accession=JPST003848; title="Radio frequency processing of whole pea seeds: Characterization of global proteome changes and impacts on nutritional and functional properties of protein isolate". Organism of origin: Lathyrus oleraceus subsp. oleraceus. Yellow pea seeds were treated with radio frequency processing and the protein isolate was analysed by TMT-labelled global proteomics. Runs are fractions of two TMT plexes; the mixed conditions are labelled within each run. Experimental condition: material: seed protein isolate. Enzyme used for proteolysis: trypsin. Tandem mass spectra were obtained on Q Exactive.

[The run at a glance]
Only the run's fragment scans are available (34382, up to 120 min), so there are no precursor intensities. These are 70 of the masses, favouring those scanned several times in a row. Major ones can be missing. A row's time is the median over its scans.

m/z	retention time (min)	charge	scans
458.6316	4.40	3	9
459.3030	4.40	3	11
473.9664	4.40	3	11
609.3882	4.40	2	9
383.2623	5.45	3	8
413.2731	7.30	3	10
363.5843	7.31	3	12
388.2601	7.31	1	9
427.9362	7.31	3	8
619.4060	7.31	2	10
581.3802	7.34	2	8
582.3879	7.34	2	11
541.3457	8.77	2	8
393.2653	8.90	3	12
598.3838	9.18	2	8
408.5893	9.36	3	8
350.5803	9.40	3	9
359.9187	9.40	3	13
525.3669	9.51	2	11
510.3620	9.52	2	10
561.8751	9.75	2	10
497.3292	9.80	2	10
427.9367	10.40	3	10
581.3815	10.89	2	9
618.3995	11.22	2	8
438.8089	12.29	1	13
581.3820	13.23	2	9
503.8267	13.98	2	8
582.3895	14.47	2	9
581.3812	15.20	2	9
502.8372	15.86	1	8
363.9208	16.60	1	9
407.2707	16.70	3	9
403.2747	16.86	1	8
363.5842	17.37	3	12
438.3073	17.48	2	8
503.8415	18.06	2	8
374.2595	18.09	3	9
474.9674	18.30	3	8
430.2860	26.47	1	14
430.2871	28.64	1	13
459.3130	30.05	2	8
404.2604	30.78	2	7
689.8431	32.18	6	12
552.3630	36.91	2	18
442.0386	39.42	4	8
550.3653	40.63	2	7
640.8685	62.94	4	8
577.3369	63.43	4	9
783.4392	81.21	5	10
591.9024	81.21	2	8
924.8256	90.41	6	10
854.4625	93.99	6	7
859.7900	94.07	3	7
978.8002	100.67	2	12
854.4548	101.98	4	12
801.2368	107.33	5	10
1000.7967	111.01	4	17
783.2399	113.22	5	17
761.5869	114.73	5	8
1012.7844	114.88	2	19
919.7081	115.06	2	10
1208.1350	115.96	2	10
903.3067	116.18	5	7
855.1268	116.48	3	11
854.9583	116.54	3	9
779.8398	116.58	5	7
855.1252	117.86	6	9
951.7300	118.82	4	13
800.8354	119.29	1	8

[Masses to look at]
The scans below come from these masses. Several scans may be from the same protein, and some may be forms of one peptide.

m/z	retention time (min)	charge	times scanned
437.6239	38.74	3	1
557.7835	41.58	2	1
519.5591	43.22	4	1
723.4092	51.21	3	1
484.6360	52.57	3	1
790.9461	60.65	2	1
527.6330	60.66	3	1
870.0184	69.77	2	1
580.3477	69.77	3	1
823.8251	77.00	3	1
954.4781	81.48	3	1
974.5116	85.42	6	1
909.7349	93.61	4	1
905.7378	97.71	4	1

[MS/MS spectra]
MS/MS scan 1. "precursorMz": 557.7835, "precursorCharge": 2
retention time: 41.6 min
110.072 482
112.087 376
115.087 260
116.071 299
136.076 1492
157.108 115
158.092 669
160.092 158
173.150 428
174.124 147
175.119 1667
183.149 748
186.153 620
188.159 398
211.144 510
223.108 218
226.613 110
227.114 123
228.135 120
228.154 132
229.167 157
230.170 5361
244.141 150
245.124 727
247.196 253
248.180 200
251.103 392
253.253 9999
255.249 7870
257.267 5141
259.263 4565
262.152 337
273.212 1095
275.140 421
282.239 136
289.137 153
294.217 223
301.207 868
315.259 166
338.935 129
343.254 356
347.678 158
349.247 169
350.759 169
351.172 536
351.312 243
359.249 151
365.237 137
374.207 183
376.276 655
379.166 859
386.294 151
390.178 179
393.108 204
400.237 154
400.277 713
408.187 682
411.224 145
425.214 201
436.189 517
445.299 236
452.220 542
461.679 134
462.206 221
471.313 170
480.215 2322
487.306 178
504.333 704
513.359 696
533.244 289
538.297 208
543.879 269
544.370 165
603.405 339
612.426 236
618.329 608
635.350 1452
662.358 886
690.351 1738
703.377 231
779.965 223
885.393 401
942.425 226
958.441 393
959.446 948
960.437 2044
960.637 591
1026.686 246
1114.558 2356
Interpreted peaks: y1 +R at 175.119, y2 +S at 262.152, y3 +Y at 425.214, y4 +I at 538.297, y5 +P at 635.350, b1 +[+229.1629]-C[+45.9877] at 379.166, b2 +T at 480.215, b4 +PI at 690.351, y1-H2O at 157.108, y1-NH3 at 158.092, y2-H2O at 244.141, y2-NH3 at 245.124, y3-NH3 at 408.187, y5-NH3 at 618.329, b2-H2O at 462.206, a1 at 351.172, a2 at 452.220, a4 at 662.358, prec at 1114.558, Imm-R-NH3 at 112.087, Imm-Y at 136.076, cleaved tag at 230.170
Top candidate: [+229.1629]-C[+45.9877]TPIYSR (fairly confident, 90%)

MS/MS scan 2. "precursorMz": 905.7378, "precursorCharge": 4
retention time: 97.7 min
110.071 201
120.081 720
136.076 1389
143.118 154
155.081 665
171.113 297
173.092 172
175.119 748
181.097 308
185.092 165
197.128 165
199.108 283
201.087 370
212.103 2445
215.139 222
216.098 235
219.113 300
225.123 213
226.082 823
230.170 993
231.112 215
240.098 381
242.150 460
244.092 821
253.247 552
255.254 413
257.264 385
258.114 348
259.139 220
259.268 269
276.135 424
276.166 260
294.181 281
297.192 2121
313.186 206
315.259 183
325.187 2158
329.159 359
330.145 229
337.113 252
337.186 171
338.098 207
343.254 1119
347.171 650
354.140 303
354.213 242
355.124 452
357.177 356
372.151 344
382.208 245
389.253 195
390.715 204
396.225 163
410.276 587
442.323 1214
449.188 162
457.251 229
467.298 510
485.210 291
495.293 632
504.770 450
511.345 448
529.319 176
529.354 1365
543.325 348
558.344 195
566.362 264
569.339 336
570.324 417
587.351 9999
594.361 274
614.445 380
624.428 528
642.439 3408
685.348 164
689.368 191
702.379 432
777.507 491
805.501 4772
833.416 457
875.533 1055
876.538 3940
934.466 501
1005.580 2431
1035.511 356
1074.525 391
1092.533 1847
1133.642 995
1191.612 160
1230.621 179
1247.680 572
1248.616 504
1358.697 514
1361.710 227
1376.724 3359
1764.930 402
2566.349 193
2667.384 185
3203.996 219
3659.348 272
Interpreted peaks: y1 +R at 175.119, y2 +T at 276.166, y3 +L at 389.253, y5 +PT at 587.351, y5++ at 294.181, y6 +D at 702.379, y7 +M at 833.416, y8 +T at 934.466, y9 +T at 1035.511, y10 +G at 1092.533, y11 +V at 1191.612, y12 +G at 1248.616, y13 +I at 1361.710, b1 +(tmt)-I at 343.254, b2 +V at 442.323, b3 +S at 529.354, b4 +L at 642.439, b5 +Y at 805.501, b6 +A at 876.538, b7 +E at 1005.580, b8 +Q at 1133.642, b9 +N at 1247.680, b10 +E at 1376.724, b13 +LQF at 1764.930, y2-NH3 at 259.139, y5-H2O at 569.339, y5-NH3 at 570.324, y6-NH3 at 685.348, y10-H2O at 1074.525, y12-H2O at 1230.621, b3-H2O at 511.345, b4-H2O at 624.428, a1 at 315.259, a4 at 614.445, a5 at 777.507, internal AV-CO at 143.118, internal PG at 155.081, internal AV at 171.113, internal AE-CO at 173.092, internal PT-H2O at 181.097, internal VP at 197.128, internal PT at 199.108, internal AE at 201.087, internal PGG at 212.103, internal TL at 215.139, internal NE-CO at 216.098, internal FA at 219.113, internal NE-H2O at 226.082, internal LQ at 242.150, internal NE at 244.092, internal QF at 276.135, internal AVPG at 325.187, internal QFA at 347.171, internal EQN-H2O at 354.140, internal NEL at 357.177, internal EQN at 372.151, internal PGGLIG at 495.293, Imm-F at 120.081, Imm-Y at 136.076, cleaved tag at 230.170
Top candidate: (tmt)-IVSLYAEQNELQFAVPGGLIGVGTTMDPTLTR (confident, 99%)

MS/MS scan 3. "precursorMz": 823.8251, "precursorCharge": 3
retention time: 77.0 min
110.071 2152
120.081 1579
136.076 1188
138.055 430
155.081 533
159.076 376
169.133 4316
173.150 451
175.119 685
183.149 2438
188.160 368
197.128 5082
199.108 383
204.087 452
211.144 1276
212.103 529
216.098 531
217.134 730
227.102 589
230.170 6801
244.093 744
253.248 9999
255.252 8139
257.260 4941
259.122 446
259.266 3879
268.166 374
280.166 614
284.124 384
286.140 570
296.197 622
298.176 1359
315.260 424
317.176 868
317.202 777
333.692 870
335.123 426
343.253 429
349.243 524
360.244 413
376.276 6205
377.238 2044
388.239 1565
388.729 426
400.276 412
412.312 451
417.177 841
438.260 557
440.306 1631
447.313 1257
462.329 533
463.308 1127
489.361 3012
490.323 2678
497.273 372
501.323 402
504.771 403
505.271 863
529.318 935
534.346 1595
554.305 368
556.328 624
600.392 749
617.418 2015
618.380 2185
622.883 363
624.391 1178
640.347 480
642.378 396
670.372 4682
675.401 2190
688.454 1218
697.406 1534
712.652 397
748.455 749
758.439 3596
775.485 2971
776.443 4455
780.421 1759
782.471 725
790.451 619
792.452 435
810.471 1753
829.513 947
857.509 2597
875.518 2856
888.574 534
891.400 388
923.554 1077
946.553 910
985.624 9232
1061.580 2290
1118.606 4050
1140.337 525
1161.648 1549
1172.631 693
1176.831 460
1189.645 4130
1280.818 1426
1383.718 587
Interpreted peaks: y1 +K(tmt) at 376.276, y2 +L at 489.361, y3 +Q at 617.418, y4 +A at 688.454, y5 +S at 775.485, y6 +I at 888.574, y7 +P at 985.624, y10 +PVV at 1280.818, b1 +(tmt)-F at 377.238, b2 +I at 490.323, b3 +Q at 618.380, b4 +G at 675.401, b5 +T at 776.443, b6 +V at 875.518, b7 +A at 946.553, b8 +D at 1061.580, b9 +G at 1118.606, b10 +A at 1189.645, y3-NH3 at 600.392, b5-H2O at 758.439, b6-H2O at 857.509, a1 at 349.243, a2 at 462.329, a5 at 748.455, a10 at 1161.648, internal GT at 159.076, internal PV-CO at 169.133, internal PI-CO at 183.149, internal PV at 197.128, internal PI at 211.144, internal ADG at 244.093, internal APV at 268.166, internal PIS-H2O at 280.166, internal VAD at 286.140, internal PVV at 296.197, internal PIS at 298.176, internal PISAQ at 497.273, Imm-F at 120.081, cleaved tag at 230.170
Top candidate: (tmt)-FIQGTVADGAPVVPISAQLK(tmt) (confident, 99%)

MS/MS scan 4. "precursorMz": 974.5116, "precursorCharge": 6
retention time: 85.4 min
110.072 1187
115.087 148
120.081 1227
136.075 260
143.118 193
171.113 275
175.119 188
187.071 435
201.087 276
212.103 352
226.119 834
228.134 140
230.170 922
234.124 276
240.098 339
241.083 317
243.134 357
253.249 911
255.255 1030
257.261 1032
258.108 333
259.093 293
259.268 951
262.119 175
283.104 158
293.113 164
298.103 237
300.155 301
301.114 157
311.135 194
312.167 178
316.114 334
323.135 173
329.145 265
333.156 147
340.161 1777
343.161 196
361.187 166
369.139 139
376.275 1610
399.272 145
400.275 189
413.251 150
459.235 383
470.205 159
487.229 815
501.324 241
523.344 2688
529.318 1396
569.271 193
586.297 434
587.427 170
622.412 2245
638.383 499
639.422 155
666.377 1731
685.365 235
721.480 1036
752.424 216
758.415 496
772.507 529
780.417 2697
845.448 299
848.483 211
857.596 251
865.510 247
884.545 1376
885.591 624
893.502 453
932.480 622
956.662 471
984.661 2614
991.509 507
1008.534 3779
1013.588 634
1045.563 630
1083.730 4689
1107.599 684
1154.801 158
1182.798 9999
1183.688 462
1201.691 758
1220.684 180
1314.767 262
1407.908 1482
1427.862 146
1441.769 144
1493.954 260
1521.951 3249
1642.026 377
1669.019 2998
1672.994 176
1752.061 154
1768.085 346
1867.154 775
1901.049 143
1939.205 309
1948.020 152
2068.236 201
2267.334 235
Interpreted peaks: nothing assigned
Top candidate: none found
Several fragments fit a peptide of similar m/z: (tmt)-K(tmt)GQLVVVPQNFVVAEQAGEEEGLEYVVFK(tmt), charge 4, m/z 974.05; its peaks: y1 at 376.275, y2 at 523.344, y3 at 622.412, y4 at 721.480, b3 at 772.507, y5 at 884.545, b4 at 885.591, b5 at 984.661, y6 at 1013.588, b6 at 1083.730, b7 at 1182.798, y8 at 1183.688, b9 at 1407.908, y10 at 1441.769, b10 at 1521.951, b11 at 1669.019, b12 at 1768.085, b13 at 1867.154

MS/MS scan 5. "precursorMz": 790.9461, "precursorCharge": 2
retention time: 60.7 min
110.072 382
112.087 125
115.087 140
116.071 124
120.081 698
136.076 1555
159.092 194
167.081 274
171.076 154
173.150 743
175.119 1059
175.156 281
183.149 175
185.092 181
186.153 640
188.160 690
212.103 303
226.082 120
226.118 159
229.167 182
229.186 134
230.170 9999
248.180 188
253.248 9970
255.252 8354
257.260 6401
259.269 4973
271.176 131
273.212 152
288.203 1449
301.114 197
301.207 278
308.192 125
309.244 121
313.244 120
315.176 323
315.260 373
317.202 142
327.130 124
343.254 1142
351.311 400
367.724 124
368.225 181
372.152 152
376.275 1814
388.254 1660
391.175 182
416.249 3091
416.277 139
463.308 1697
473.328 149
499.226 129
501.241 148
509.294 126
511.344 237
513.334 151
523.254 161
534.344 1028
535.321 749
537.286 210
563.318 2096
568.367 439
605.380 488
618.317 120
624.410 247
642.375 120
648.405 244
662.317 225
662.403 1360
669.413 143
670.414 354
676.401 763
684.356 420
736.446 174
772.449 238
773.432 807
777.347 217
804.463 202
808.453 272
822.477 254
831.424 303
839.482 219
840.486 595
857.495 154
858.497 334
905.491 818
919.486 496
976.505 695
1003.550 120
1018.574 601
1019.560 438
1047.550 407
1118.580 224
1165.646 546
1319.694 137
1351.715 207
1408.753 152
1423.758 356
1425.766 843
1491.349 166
Interpreted peaks: y1 +K(tmt) at 376.275, y2 +S at 463.308, y3 +A at 534.344, y4 +A at 605.380, y5 +G at 662.403, y7 +DQ at 905.491, y8 +L at 1018.574, y9 +F at 1165.646, b1 +(tmt)-W at 416.249, b2 +F at 563.318, b3 +L at 676.401, b5 +DQ at 919.486, b6 +G at 976.505, b7 +A at 1047.550, b8 +A at 1118.580, y6-H2O at 772.449, a1 at 388.254, a2 at 535.321, a3 at 648.405, internal DQG at 301.114, internal DQGA at 372.152, Imm-F at 120.081, Imm-W at 159.092, cleaved tag at 230.170
Top candidate: (tmt)-WFLDQGAASK(tmt) (confident, 99%)

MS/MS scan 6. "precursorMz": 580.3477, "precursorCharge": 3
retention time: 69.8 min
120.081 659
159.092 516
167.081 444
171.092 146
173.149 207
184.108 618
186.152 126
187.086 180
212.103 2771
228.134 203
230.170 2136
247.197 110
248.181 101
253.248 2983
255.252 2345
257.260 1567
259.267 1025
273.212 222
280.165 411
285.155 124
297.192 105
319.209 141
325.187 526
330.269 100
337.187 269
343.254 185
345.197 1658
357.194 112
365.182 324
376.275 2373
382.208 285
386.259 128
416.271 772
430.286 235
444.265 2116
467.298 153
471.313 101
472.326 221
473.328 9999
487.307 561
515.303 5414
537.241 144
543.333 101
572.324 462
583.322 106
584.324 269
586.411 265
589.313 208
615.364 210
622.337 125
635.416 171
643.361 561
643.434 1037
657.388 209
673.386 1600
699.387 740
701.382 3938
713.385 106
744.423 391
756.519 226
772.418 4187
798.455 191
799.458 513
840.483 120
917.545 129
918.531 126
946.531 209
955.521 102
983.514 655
Interpreted peaks: y1 +K(tmt) at 376.275, y2 +P at 473.328, y3 +L at 586.411, y4 +G at 643.434, y5 +L at 756.519, b1 +(tmt)-D at 345.197, b2 +V at 444.265, b3 +A at 515.303, b4 +W at 701.382, b5 +A at 772.418, b7 +PN at 983.514, a2 at 416.271, a3 at 487.307, a4 at 673.386, a5 at 744.423, a7 at 955.521, internal PN-CO at 184.108, internal PN at 212.103, internal NL at 228.134, internal NLG at 285.155, internal PNL at 325.187, internal VAW at 357.194, internal PNLG at 382.208, Imm-W at 159.092, cleaved tag at 230.170
Top candidate: (tmt)-DVAWAPNLGLPK(tmt) (confident, 99%)

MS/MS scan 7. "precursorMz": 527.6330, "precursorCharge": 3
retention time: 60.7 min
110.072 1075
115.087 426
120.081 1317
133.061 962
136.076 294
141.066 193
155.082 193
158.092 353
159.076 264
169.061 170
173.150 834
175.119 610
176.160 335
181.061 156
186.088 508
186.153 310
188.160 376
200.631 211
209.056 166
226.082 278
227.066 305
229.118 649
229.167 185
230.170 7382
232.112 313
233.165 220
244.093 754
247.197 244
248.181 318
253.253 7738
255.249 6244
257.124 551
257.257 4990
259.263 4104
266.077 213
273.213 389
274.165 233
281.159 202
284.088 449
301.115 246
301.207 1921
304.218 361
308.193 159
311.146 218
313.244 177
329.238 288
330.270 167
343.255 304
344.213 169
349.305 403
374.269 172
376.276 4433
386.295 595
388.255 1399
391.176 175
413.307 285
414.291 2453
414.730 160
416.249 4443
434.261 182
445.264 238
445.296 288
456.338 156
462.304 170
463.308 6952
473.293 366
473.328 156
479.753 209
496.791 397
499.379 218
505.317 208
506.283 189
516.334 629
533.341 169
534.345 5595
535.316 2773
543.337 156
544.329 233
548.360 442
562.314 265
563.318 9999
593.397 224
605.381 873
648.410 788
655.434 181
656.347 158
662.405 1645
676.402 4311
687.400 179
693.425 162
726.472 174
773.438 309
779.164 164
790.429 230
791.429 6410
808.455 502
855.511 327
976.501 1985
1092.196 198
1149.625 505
Same neutral mass as scan 5, at another charge and at about the same time. The peaks in common include that scan's b2, b3, b6, y1, y2, y3, y4 and y5.
Interpreted peaks: y1 +K(tmt) at 376.276, y2 +S at 463.308, y3 +A at 534.345, y4 +A at 605.381, y5 +G at 662.405, b1 +(tmt)-W at 416.249, b2 +F at 563.318, b3 +L at 676.402, b4 +D at 791.429, b6 +QG at 976.501, y2-H2O at 445.296, y3-H2O at 516.334, y6-NH3 at 773.438, a1 at 388.255, a3 at 648.410, internal AS-H2O at 141.066, internal QG-CO at 158.092, internal AS at 159.076, internal QG at 186.088, internal LD at 229.118, internal DQ at 244.093, internal QGA at 257.124, internal DQG at 301.115, Imm-F at 120.081, cleaved tag at 230.170
Top candidate: (tmt)-WFLDQGAASK(tmt) (confident, 99%)

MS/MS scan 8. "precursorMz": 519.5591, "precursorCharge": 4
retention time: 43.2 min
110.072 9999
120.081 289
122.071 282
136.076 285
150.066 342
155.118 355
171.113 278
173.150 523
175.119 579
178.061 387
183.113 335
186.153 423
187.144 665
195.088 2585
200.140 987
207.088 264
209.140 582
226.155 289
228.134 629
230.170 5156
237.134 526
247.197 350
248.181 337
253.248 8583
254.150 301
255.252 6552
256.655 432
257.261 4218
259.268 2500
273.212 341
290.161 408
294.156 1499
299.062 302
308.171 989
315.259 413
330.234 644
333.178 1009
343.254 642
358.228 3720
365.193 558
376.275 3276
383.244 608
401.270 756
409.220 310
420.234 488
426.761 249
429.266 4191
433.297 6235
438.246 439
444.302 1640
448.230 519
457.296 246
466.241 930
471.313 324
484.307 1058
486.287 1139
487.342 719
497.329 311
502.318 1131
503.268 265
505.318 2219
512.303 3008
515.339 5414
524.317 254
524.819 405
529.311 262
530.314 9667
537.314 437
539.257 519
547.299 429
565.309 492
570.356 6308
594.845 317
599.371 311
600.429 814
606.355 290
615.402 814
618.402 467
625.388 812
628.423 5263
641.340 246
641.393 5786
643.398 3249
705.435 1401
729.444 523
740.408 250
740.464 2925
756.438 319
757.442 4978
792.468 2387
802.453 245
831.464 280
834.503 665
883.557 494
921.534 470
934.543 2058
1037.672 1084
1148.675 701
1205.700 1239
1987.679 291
Interpreted peaks: y1 +K(tmt) at 376.275, y2 +G at 433.297, y3 +H at 570.356, y4 +A at 641.393, y5 +V at 740.464, y7 +GH at 934.543, y8++ +I at 524.317, y9 +T at 1148.675, y10 +G at 1205.700, b1 +(tmt)-Q at 358.228, b2 +A at 429.266, b3 +T at 530.314, b4 +I at 643.398, b5 +N at 757.442, b3-H2O at 512.303, b4-H2O at 625.388, b5-NH3 at 740.408, a1 at 330.234, a2 at 401.270, a3 at 502.318, a4 at 615.402, a5 at 729.444, internal IG at 171.113, internal GH at 195.088, internal IN-CO at 200.140, internal HV-CO at 209.140, internal IN at 228.134, internal HV at 237.134, internal GHV at 294.156, internal IGH at 308.171, internal GHVA at 365.193, internal TIGH at 409.220, Imm-H at 110.072, cleaved tag at 230.170
Top candidate: (tmt)-QATINIGTIGHVAHGK(tmt) (confident, 99%)
Likely interfering peptide: (tmt)-LTALHSSIEK(tmt), charge 3, m/z 519.65; its peaks: b2 at 444.302, y2 at 505.318, b3 at 515.339, y3 at 618.402, b4 at 628.423, y4 at 705.435, y5 at 792.468

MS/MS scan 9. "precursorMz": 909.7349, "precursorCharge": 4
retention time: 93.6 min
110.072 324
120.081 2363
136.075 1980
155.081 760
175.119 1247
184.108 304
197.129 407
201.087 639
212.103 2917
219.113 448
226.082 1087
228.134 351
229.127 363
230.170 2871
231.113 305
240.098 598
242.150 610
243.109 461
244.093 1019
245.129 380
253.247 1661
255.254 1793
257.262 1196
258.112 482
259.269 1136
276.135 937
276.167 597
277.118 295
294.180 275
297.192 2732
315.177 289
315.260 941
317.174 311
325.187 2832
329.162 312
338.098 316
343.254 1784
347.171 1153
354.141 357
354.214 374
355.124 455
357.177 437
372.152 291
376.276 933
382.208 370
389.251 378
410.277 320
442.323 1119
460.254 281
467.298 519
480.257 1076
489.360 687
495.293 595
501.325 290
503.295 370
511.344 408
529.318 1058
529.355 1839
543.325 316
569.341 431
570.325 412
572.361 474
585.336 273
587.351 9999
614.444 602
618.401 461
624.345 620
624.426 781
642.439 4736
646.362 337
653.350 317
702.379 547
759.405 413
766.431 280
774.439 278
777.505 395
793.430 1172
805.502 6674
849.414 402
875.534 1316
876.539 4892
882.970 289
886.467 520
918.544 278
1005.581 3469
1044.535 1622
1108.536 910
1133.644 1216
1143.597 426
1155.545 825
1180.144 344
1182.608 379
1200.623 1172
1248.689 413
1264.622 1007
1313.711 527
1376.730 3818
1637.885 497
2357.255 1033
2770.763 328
Relative to scan 2, the neutral mass is about 15.99 Da heavier. Shared peaks include scan 2's b8, b10, y1, y2, y3, y5, y5++ and y6. Shifted by that mass: scan 2's y7 to 849.414, y10 to 1108.536, y12 to 1264.622.
Interpreted peaks: y1 +R at 175.119, y2 +T at 276.167, y3 +L at 389.251, y5 +PT at 587.351, y5++ at 294.180, y6 +D at 702.379, y7 +M(ox) at 849.414, y10 +GTT at 1108.536, y12 +GV at 1264.622, b1 +(tmt)-I at 343.254, b2 +V at 442.323, b3 +S at 529.355, b4 +L at 642.439, b5 +Y at 805.502, b6 +A at 876.539, b7 +E at 1005.581, b8 +Q at 1133.644, b10 +NE at 1376.730, y5-H2O at 569.341, y5-NH3 at 570.325, y8-CH4SO at 886.467, y10-CH4SO at 1044.535, y11-CH4SO at 1143.597, y12-CH4SO at 1200.623, y13-CH4SO at 1313.711, y17-CH4SO at 1637.885, b3-H2O at 511.344, b4-H2O at 624.426, a1 at 315.260, a4 at 614.444, a5 at 777.505, internal PG at 155.081, internal VP at 197.129, internal AE at 201.087, internal PGG at 212.103, internal FA at 219.113, internal NE-H2O at 226.082, internal GGL at 228.134, internal LQ at 242.150, internal QN at 243.109, internal NE at 244.093, internal QF at 276.135, internal AVPG at 325.187, internal QFA at 347.171, internal EQN-H2O at 354.141, internal NEL at 357.177, internal EQN at 372.152, internal LQFA at 460.254, internal PGGLIG at 495.293, Imm-F at 120.081, Imm-Y at 136.075, cleaved tag at 230.170
Top candidate: (tmt)-IVSLYAEQNELQFAVPGGLIGVGTTM(ox)DPTLTR (confident, 99%)

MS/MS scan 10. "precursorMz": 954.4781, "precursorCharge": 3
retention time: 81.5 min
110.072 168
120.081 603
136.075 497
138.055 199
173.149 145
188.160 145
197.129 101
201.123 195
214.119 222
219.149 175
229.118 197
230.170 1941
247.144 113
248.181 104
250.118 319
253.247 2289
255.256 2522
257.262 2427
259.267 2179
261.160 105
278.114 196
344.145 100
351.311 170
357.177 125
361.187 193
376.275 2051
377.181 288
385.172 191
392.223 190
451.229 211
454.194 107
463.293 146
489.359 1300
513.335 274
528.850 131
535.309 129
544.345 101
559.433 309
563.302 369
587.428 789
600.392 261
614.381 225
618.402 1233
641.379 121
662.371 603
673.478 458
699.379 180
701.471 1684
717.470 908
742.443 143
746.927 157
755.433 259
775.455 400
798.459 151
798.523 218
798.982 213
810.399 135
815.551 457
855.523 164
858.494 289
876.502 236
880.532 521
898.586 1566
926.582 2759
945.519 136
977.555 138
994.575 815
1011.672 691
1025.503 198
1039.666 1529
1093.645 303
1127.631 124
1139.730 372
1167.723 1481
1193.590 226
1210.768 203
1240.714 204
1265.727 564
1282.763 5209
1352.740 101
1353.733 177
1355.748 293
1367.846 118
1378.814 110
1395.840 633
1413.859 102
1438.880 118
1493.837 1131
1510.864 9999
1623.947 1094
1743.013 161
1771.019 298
Interpreted peaks: y1 +K[+229.1629] at 376.275, y2 +H at 513.335, y3 +T at 614.381, y4 +Q at 742.443, y5 +I at 855.523, b3 +[+229.1629]-EGF at 563.302, b4 +V at 662.371, b5 +L at 775.455, b6 +T at 876.502, b7 +C[+45.9877] at 1025.503, b6-H2O at 858.494, b9-H2O at 1193.590, a3 at 535.309, Imm-H at 110.072, Imm-F at 120.081, Imm-Y at 136.075, cleaved tag at 230.170
Top candidate: [+229.1629]-EGFVLTC[+45.9877]VSYPTADC[+45.9877]VIQTHK[+229.1629] (fairly confident, 90%)
Likely interfering peptide: (tmt)-K(tmt)NPQLQDLDIFVNYVEIK(tmt), charge 3, m/z 955.23; its peaks: y2 at 489.359, y3 at 618.402, b2 at 701.471, y4 at 717.470, b3 at 798.523, y5 at 880.532, b4 at 926.582, y6 at 994.575, b5 at 1039.666, y7 at 1093.645, b6 at 1167.723, y8 at 1240.714, b8 at 1395.840, b9 at 1510.864, b10 at 1623.947, b11 at 1771.019

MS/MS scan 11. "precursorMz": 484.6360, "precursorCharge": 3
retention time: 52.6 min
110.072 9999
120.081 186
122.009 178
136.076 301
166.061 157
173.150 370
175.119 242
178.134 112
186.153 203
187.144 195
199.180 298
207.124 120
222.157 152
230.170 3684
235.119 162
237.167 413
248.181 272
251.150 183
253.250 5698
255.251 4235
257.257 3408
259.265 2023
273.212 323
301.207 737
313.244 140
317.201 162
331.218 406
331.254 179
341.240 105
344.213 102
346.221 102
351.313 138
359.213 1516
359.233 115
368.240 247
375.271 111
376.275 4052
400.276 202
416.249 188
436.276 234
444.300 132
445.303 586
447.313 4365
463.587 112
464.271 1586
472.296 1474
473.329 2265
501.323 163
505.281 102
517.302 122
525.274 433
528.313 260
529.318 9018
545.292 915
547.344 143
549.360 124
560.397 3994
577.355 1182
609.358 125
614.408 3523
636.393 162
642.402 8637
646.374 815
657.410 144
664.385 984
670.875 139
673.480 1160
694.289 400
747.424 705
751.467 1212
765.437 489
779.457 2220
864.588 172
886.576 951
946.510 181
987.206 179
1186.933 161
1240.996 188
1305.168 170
Interpreted peaks: y1 +K(tmt) at 376.275, y2 +P at 473.329, y2++ at 237.167, b1 +(tmt)-A at 301.207, b2 +Y at 464.271, b3 +L at 577.355, b4 +S at 664.385, b5 +T at 765.437, b4-H2O at 646.374, b5-H2O at 747.424, a1 at 273.212, a2 at 436.276, a3 at 549.360, a4 at 636.393, Imm-Y at 136.076, cleaved tag at 230.170
Top candidate: (tmt)-AYLSTITPK(tmt) (confident, 99%)

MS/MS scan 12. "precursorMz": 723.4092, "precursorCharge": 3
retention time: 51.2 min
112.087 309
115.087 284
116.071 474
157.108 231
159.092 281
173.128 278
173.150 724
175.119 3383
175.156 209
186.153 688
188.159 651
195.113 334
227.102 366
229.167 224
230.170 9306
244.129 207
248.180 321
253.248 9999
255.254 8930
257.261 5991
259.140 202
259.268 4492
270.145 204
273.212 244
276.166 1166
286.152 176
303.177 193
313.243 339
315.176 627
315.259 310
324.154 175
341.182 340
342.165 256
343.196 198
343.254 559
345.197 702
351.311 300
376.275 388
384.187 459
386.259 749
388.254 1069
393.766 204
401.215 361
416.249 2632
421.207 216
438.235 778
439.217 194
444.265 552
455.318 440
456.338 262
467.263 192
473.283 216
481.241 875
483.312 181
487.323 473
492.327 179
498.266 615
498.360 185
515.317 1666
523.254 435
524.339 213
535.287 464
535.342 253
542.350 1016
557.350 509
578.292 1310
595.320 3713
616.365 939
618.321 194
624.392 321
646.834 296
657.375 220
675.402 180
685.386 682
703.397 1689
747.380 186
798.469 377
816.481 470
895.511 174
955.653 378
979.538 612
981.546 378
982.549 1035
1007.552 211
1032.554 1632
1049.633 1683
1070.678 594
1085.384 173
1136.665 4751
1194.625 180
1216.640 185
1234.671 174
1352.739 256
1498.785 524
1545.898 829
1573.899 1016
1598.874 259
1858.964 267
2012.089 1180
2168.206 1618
Interpreted peaks: y1 +R at 175.119, y3 +PE at 401.215, y4 +P at 498.266, y5 +P at 595.320, y7 +PK(tmt) at 1049.633, y8 +S at 1136.665, y10 +TD at 1352.739, b1 +(tmt)-W at 416.249, b2 +V at 515.317, b3 +T at 616.365, b4 +S at 703.397, b5 +I at 816.481, b7 +TD at 1032.554, b9 +SP at 1216.640, b10 +K(tmt) at 1573.899, y1-H2O at 157.108, y2-H2O at 286.152, y3-NH3 at 384.187, y4-NH3 at 481.241, y5-NH3 at 578.292, y9-NH3 at 1234.671, b4-H2O at 685.386, b5-H2O at 798.469, a1 at 388.254, a2 at 487.323, a4 at 675.402, a10 at 1545.898, prec at 2168.206, internal PPE at 324.154, internal PPPE at 421.207, internal SPK(tmt)-H2O at 524.339, internal SPK(tmt) at 542.350, internal DSPK(tmt) at 657.375, Imm-R-NH3 at 112.087, Imm-W at 159.092, cleaved tag at 230.170
Top candidate: (tmt)-WVTSITDSPK(tmt)PPPER (confident, 99%)

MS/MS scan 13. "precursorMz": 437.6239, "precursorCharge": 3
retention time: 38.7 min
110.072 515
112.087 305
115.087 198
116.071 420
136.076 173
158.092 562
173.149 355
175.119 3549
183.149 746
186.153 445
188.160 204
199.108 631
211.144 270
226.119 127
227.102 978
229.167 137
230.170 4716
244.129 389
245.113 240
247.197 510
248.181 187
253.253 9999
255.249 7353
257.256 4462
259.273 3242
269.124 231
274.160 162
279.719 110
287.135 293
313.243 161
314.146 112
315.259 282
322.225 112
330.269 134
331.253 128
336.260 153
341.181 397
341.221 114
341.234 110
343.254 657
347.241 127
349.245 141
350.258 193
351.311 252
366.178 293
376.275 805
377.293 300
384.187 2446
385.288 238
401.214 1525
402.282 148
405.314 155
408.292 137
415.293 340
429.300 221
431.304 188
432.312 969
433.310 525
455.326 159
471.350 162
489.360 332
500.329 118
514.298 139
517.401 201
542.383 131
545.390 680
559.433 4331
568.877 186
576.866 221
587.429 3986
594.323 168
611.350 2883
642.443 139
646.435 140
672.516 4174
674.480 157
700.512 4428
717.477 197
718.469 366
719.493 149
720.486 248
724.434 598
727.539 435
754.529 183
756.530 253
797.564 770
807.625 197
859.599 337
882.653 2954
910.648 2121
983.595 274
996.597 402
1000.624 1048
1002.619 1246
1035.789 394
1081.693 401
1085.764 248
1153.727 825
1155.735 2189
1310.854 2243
Interpreted peaks: y1 +R at 175.119, y3 +PE at 401.214, y4 +I at 514.298, y5 +P at 611.350, y6 +I at 724.434, b1 +(tmt)-K(tmt) at 587.429, b2 +I at 700.512, b3 +P at 797.564, b4 +I at 910.648, b6++ +PE at 568.877, y1-NH3 at 158.092, y2-NH3 at 287.135, y3-NH3 at 384.187, y5-NH3 at 594.323, a1 at 559.433, a2 at 672.516, a4 at 882.653, prec at 1310.854, Imm-R-NH3 at 112.087, cleaved tag at 230.170
Top candidate: (tmt)-K(tmt)IPIPER (confident, 99%)

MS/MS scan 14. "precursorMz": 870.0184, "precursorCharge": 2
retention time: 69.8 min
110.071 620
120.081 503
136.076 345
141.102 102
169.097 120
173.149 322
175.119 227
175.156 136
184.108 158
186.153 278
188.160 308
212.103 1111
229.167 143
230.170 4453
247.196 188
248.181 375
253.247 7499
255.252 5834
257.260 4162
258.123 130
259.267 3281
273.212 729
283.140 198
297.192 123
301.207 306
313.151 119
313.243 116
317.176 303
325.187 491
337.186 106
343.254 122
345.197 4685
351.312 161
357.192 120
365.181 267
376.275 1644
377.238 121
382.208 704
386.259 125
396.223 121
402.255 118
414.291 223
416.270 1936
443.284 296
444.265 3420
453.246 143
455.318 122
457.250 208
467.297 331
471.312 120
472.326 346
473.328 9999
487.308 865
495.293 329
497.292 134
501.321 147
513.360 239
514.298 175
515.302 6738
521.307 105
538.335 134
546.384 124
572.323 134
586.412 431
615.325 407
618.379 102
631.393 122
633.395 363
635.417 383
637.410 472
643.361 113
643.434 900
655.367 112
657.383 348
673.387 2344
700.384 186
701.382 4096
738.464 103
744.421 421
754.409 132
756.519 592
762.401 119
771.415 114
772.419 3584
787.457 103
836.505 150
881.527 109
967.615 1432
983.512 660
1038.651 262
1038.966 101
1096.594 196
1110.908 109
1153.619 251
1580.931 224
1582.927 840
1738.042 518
Same neutral mass as scan 6, at another charge and at about the same time. Shared peaks include scan 6's b4, b5, b7, y1, y2, y3, y4 and y5.
Interpreted peaks: y1 +K(tmt) at 376.275, y2 +P at 473.328, y3 +L at 586.412, y4 +G at 643.434, y5 +L at 756.519, y7 +PN at 967.615, y8 +A at 1038.651, b1 +(tmt)-D at 345.197, b2 +V at 444.265, b3 +A at 515.302, b4 +W at 701.382, b5 +A at 772.419, b7 +PN at 983.512, b8 +L at 1096.594, b9 +G at 1153.619, y2-H2O at 455.318, b3-H2O at 497.292, b5-H2O at 754.409, a2 at 416.270, a3 at 487.308, a4 at 673.387, a5 at 744.421, internal AP-CO at 141.102, internal AP at 169.097, internal PN-CO at 184.108, internal PN at 212.103, internal AW at 258.123, internal APN at 283.140, internal PNL at 325.187, internal VAW at 357.192, internal PNLG at 382.208, internal APNL at 396.223, internal PNLGL at 495.293, cleaved tag at 230.170
Top candidate: (tmt)-DVAWAPNLGLPK(tmt) (confident, 99%)

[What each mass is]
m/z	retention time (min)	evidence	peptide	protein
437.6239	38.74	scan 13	(tmt)-K(tmt)IPIPER	protein-synthesizing GTPase (A0A9D4YLI5)
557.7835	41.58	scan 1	[+229.1629]-C[+45.9877]TPIYSR	protein-synthesizing GTPase (A0A9D4YLI5)
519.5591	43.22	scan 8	(tmt)-QATINIGTIGHVAHGK(tmt)	protein-synthesizing GTPase (A0A9D4YLI5)
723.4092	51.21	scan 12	(tmt)-WVTSITDSPK(tmt)PPPER	Probable 6-phosphogluconolactonase (A0A9D4WRB9)
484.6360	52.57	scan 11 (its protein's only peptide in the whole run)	(tmt)-AYLSTITPK(tmt)	loxN2 (rests on one peptide)
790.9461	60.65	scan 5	(tmt)-WFLDQGAASK(tmt)	Probable 6-phosphogluconolactonase (A0A9D4WRB9)
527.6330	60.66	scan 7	(tmt)-WFLDQGAASK(tmt)	Probable 6-phosphogluconolactonase (A0A9D4WRB9)
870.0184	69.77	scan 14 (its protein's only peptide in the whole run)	(tmt)-DVAWAPNLGLPK(tmt)	Protein transport protein S13 B (A0A9D5B7R5) (rests on one peptide)
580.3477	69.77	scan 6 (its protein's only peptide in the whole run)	(tmt)-DVAWAPNLGLPK(tmt)	Protein transport protein S13 B (A0A9D5B7R5) (rests on one peptide)
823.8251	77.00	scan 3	(tmt)-FIQGTVADGAPVVPISAQLK(tmt)	a variant or close relative of protein-synthesizing GTPase (A0A9D4YLI5)
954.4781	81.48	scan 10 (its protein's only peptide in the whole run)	[+229.1629]-EGFVLTC[+45.9877]VSYPTADC[+45.9877]VIQTHK[+229.1629]	Ferredoxin (A0A9D4VU09) (rests on one peptide)
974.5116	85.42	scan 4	unlabelled	-
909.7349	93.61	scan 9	(tmt)-IVSLYAEQNELQFAVPGGLIGVGTTM(ox)DPTLTR	protein-synthesizing GTPase (A0A9D4YLI5)
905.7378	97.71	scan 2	(tmt)-IVSLYAEQNELQFAVPGGLIGVGTTMDPTLTR	protein-synthesizing GTPase (A0A9D4YLI5)

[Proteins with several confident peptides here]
- Scans 1, 2, 3, 8, 9 and 13: 5 peptides of protein-synthesizing GTPase (KIW84_010180, A0A9D4YLI5) or of its close relatives.
- Scans 5, 7 and 12: 2 peptides of Probable 6-phosphogluconolactonase (KIW84_052301, A0A9D4WRB9). These scans cover residues 231-245 and 299-308 of its 309 residues.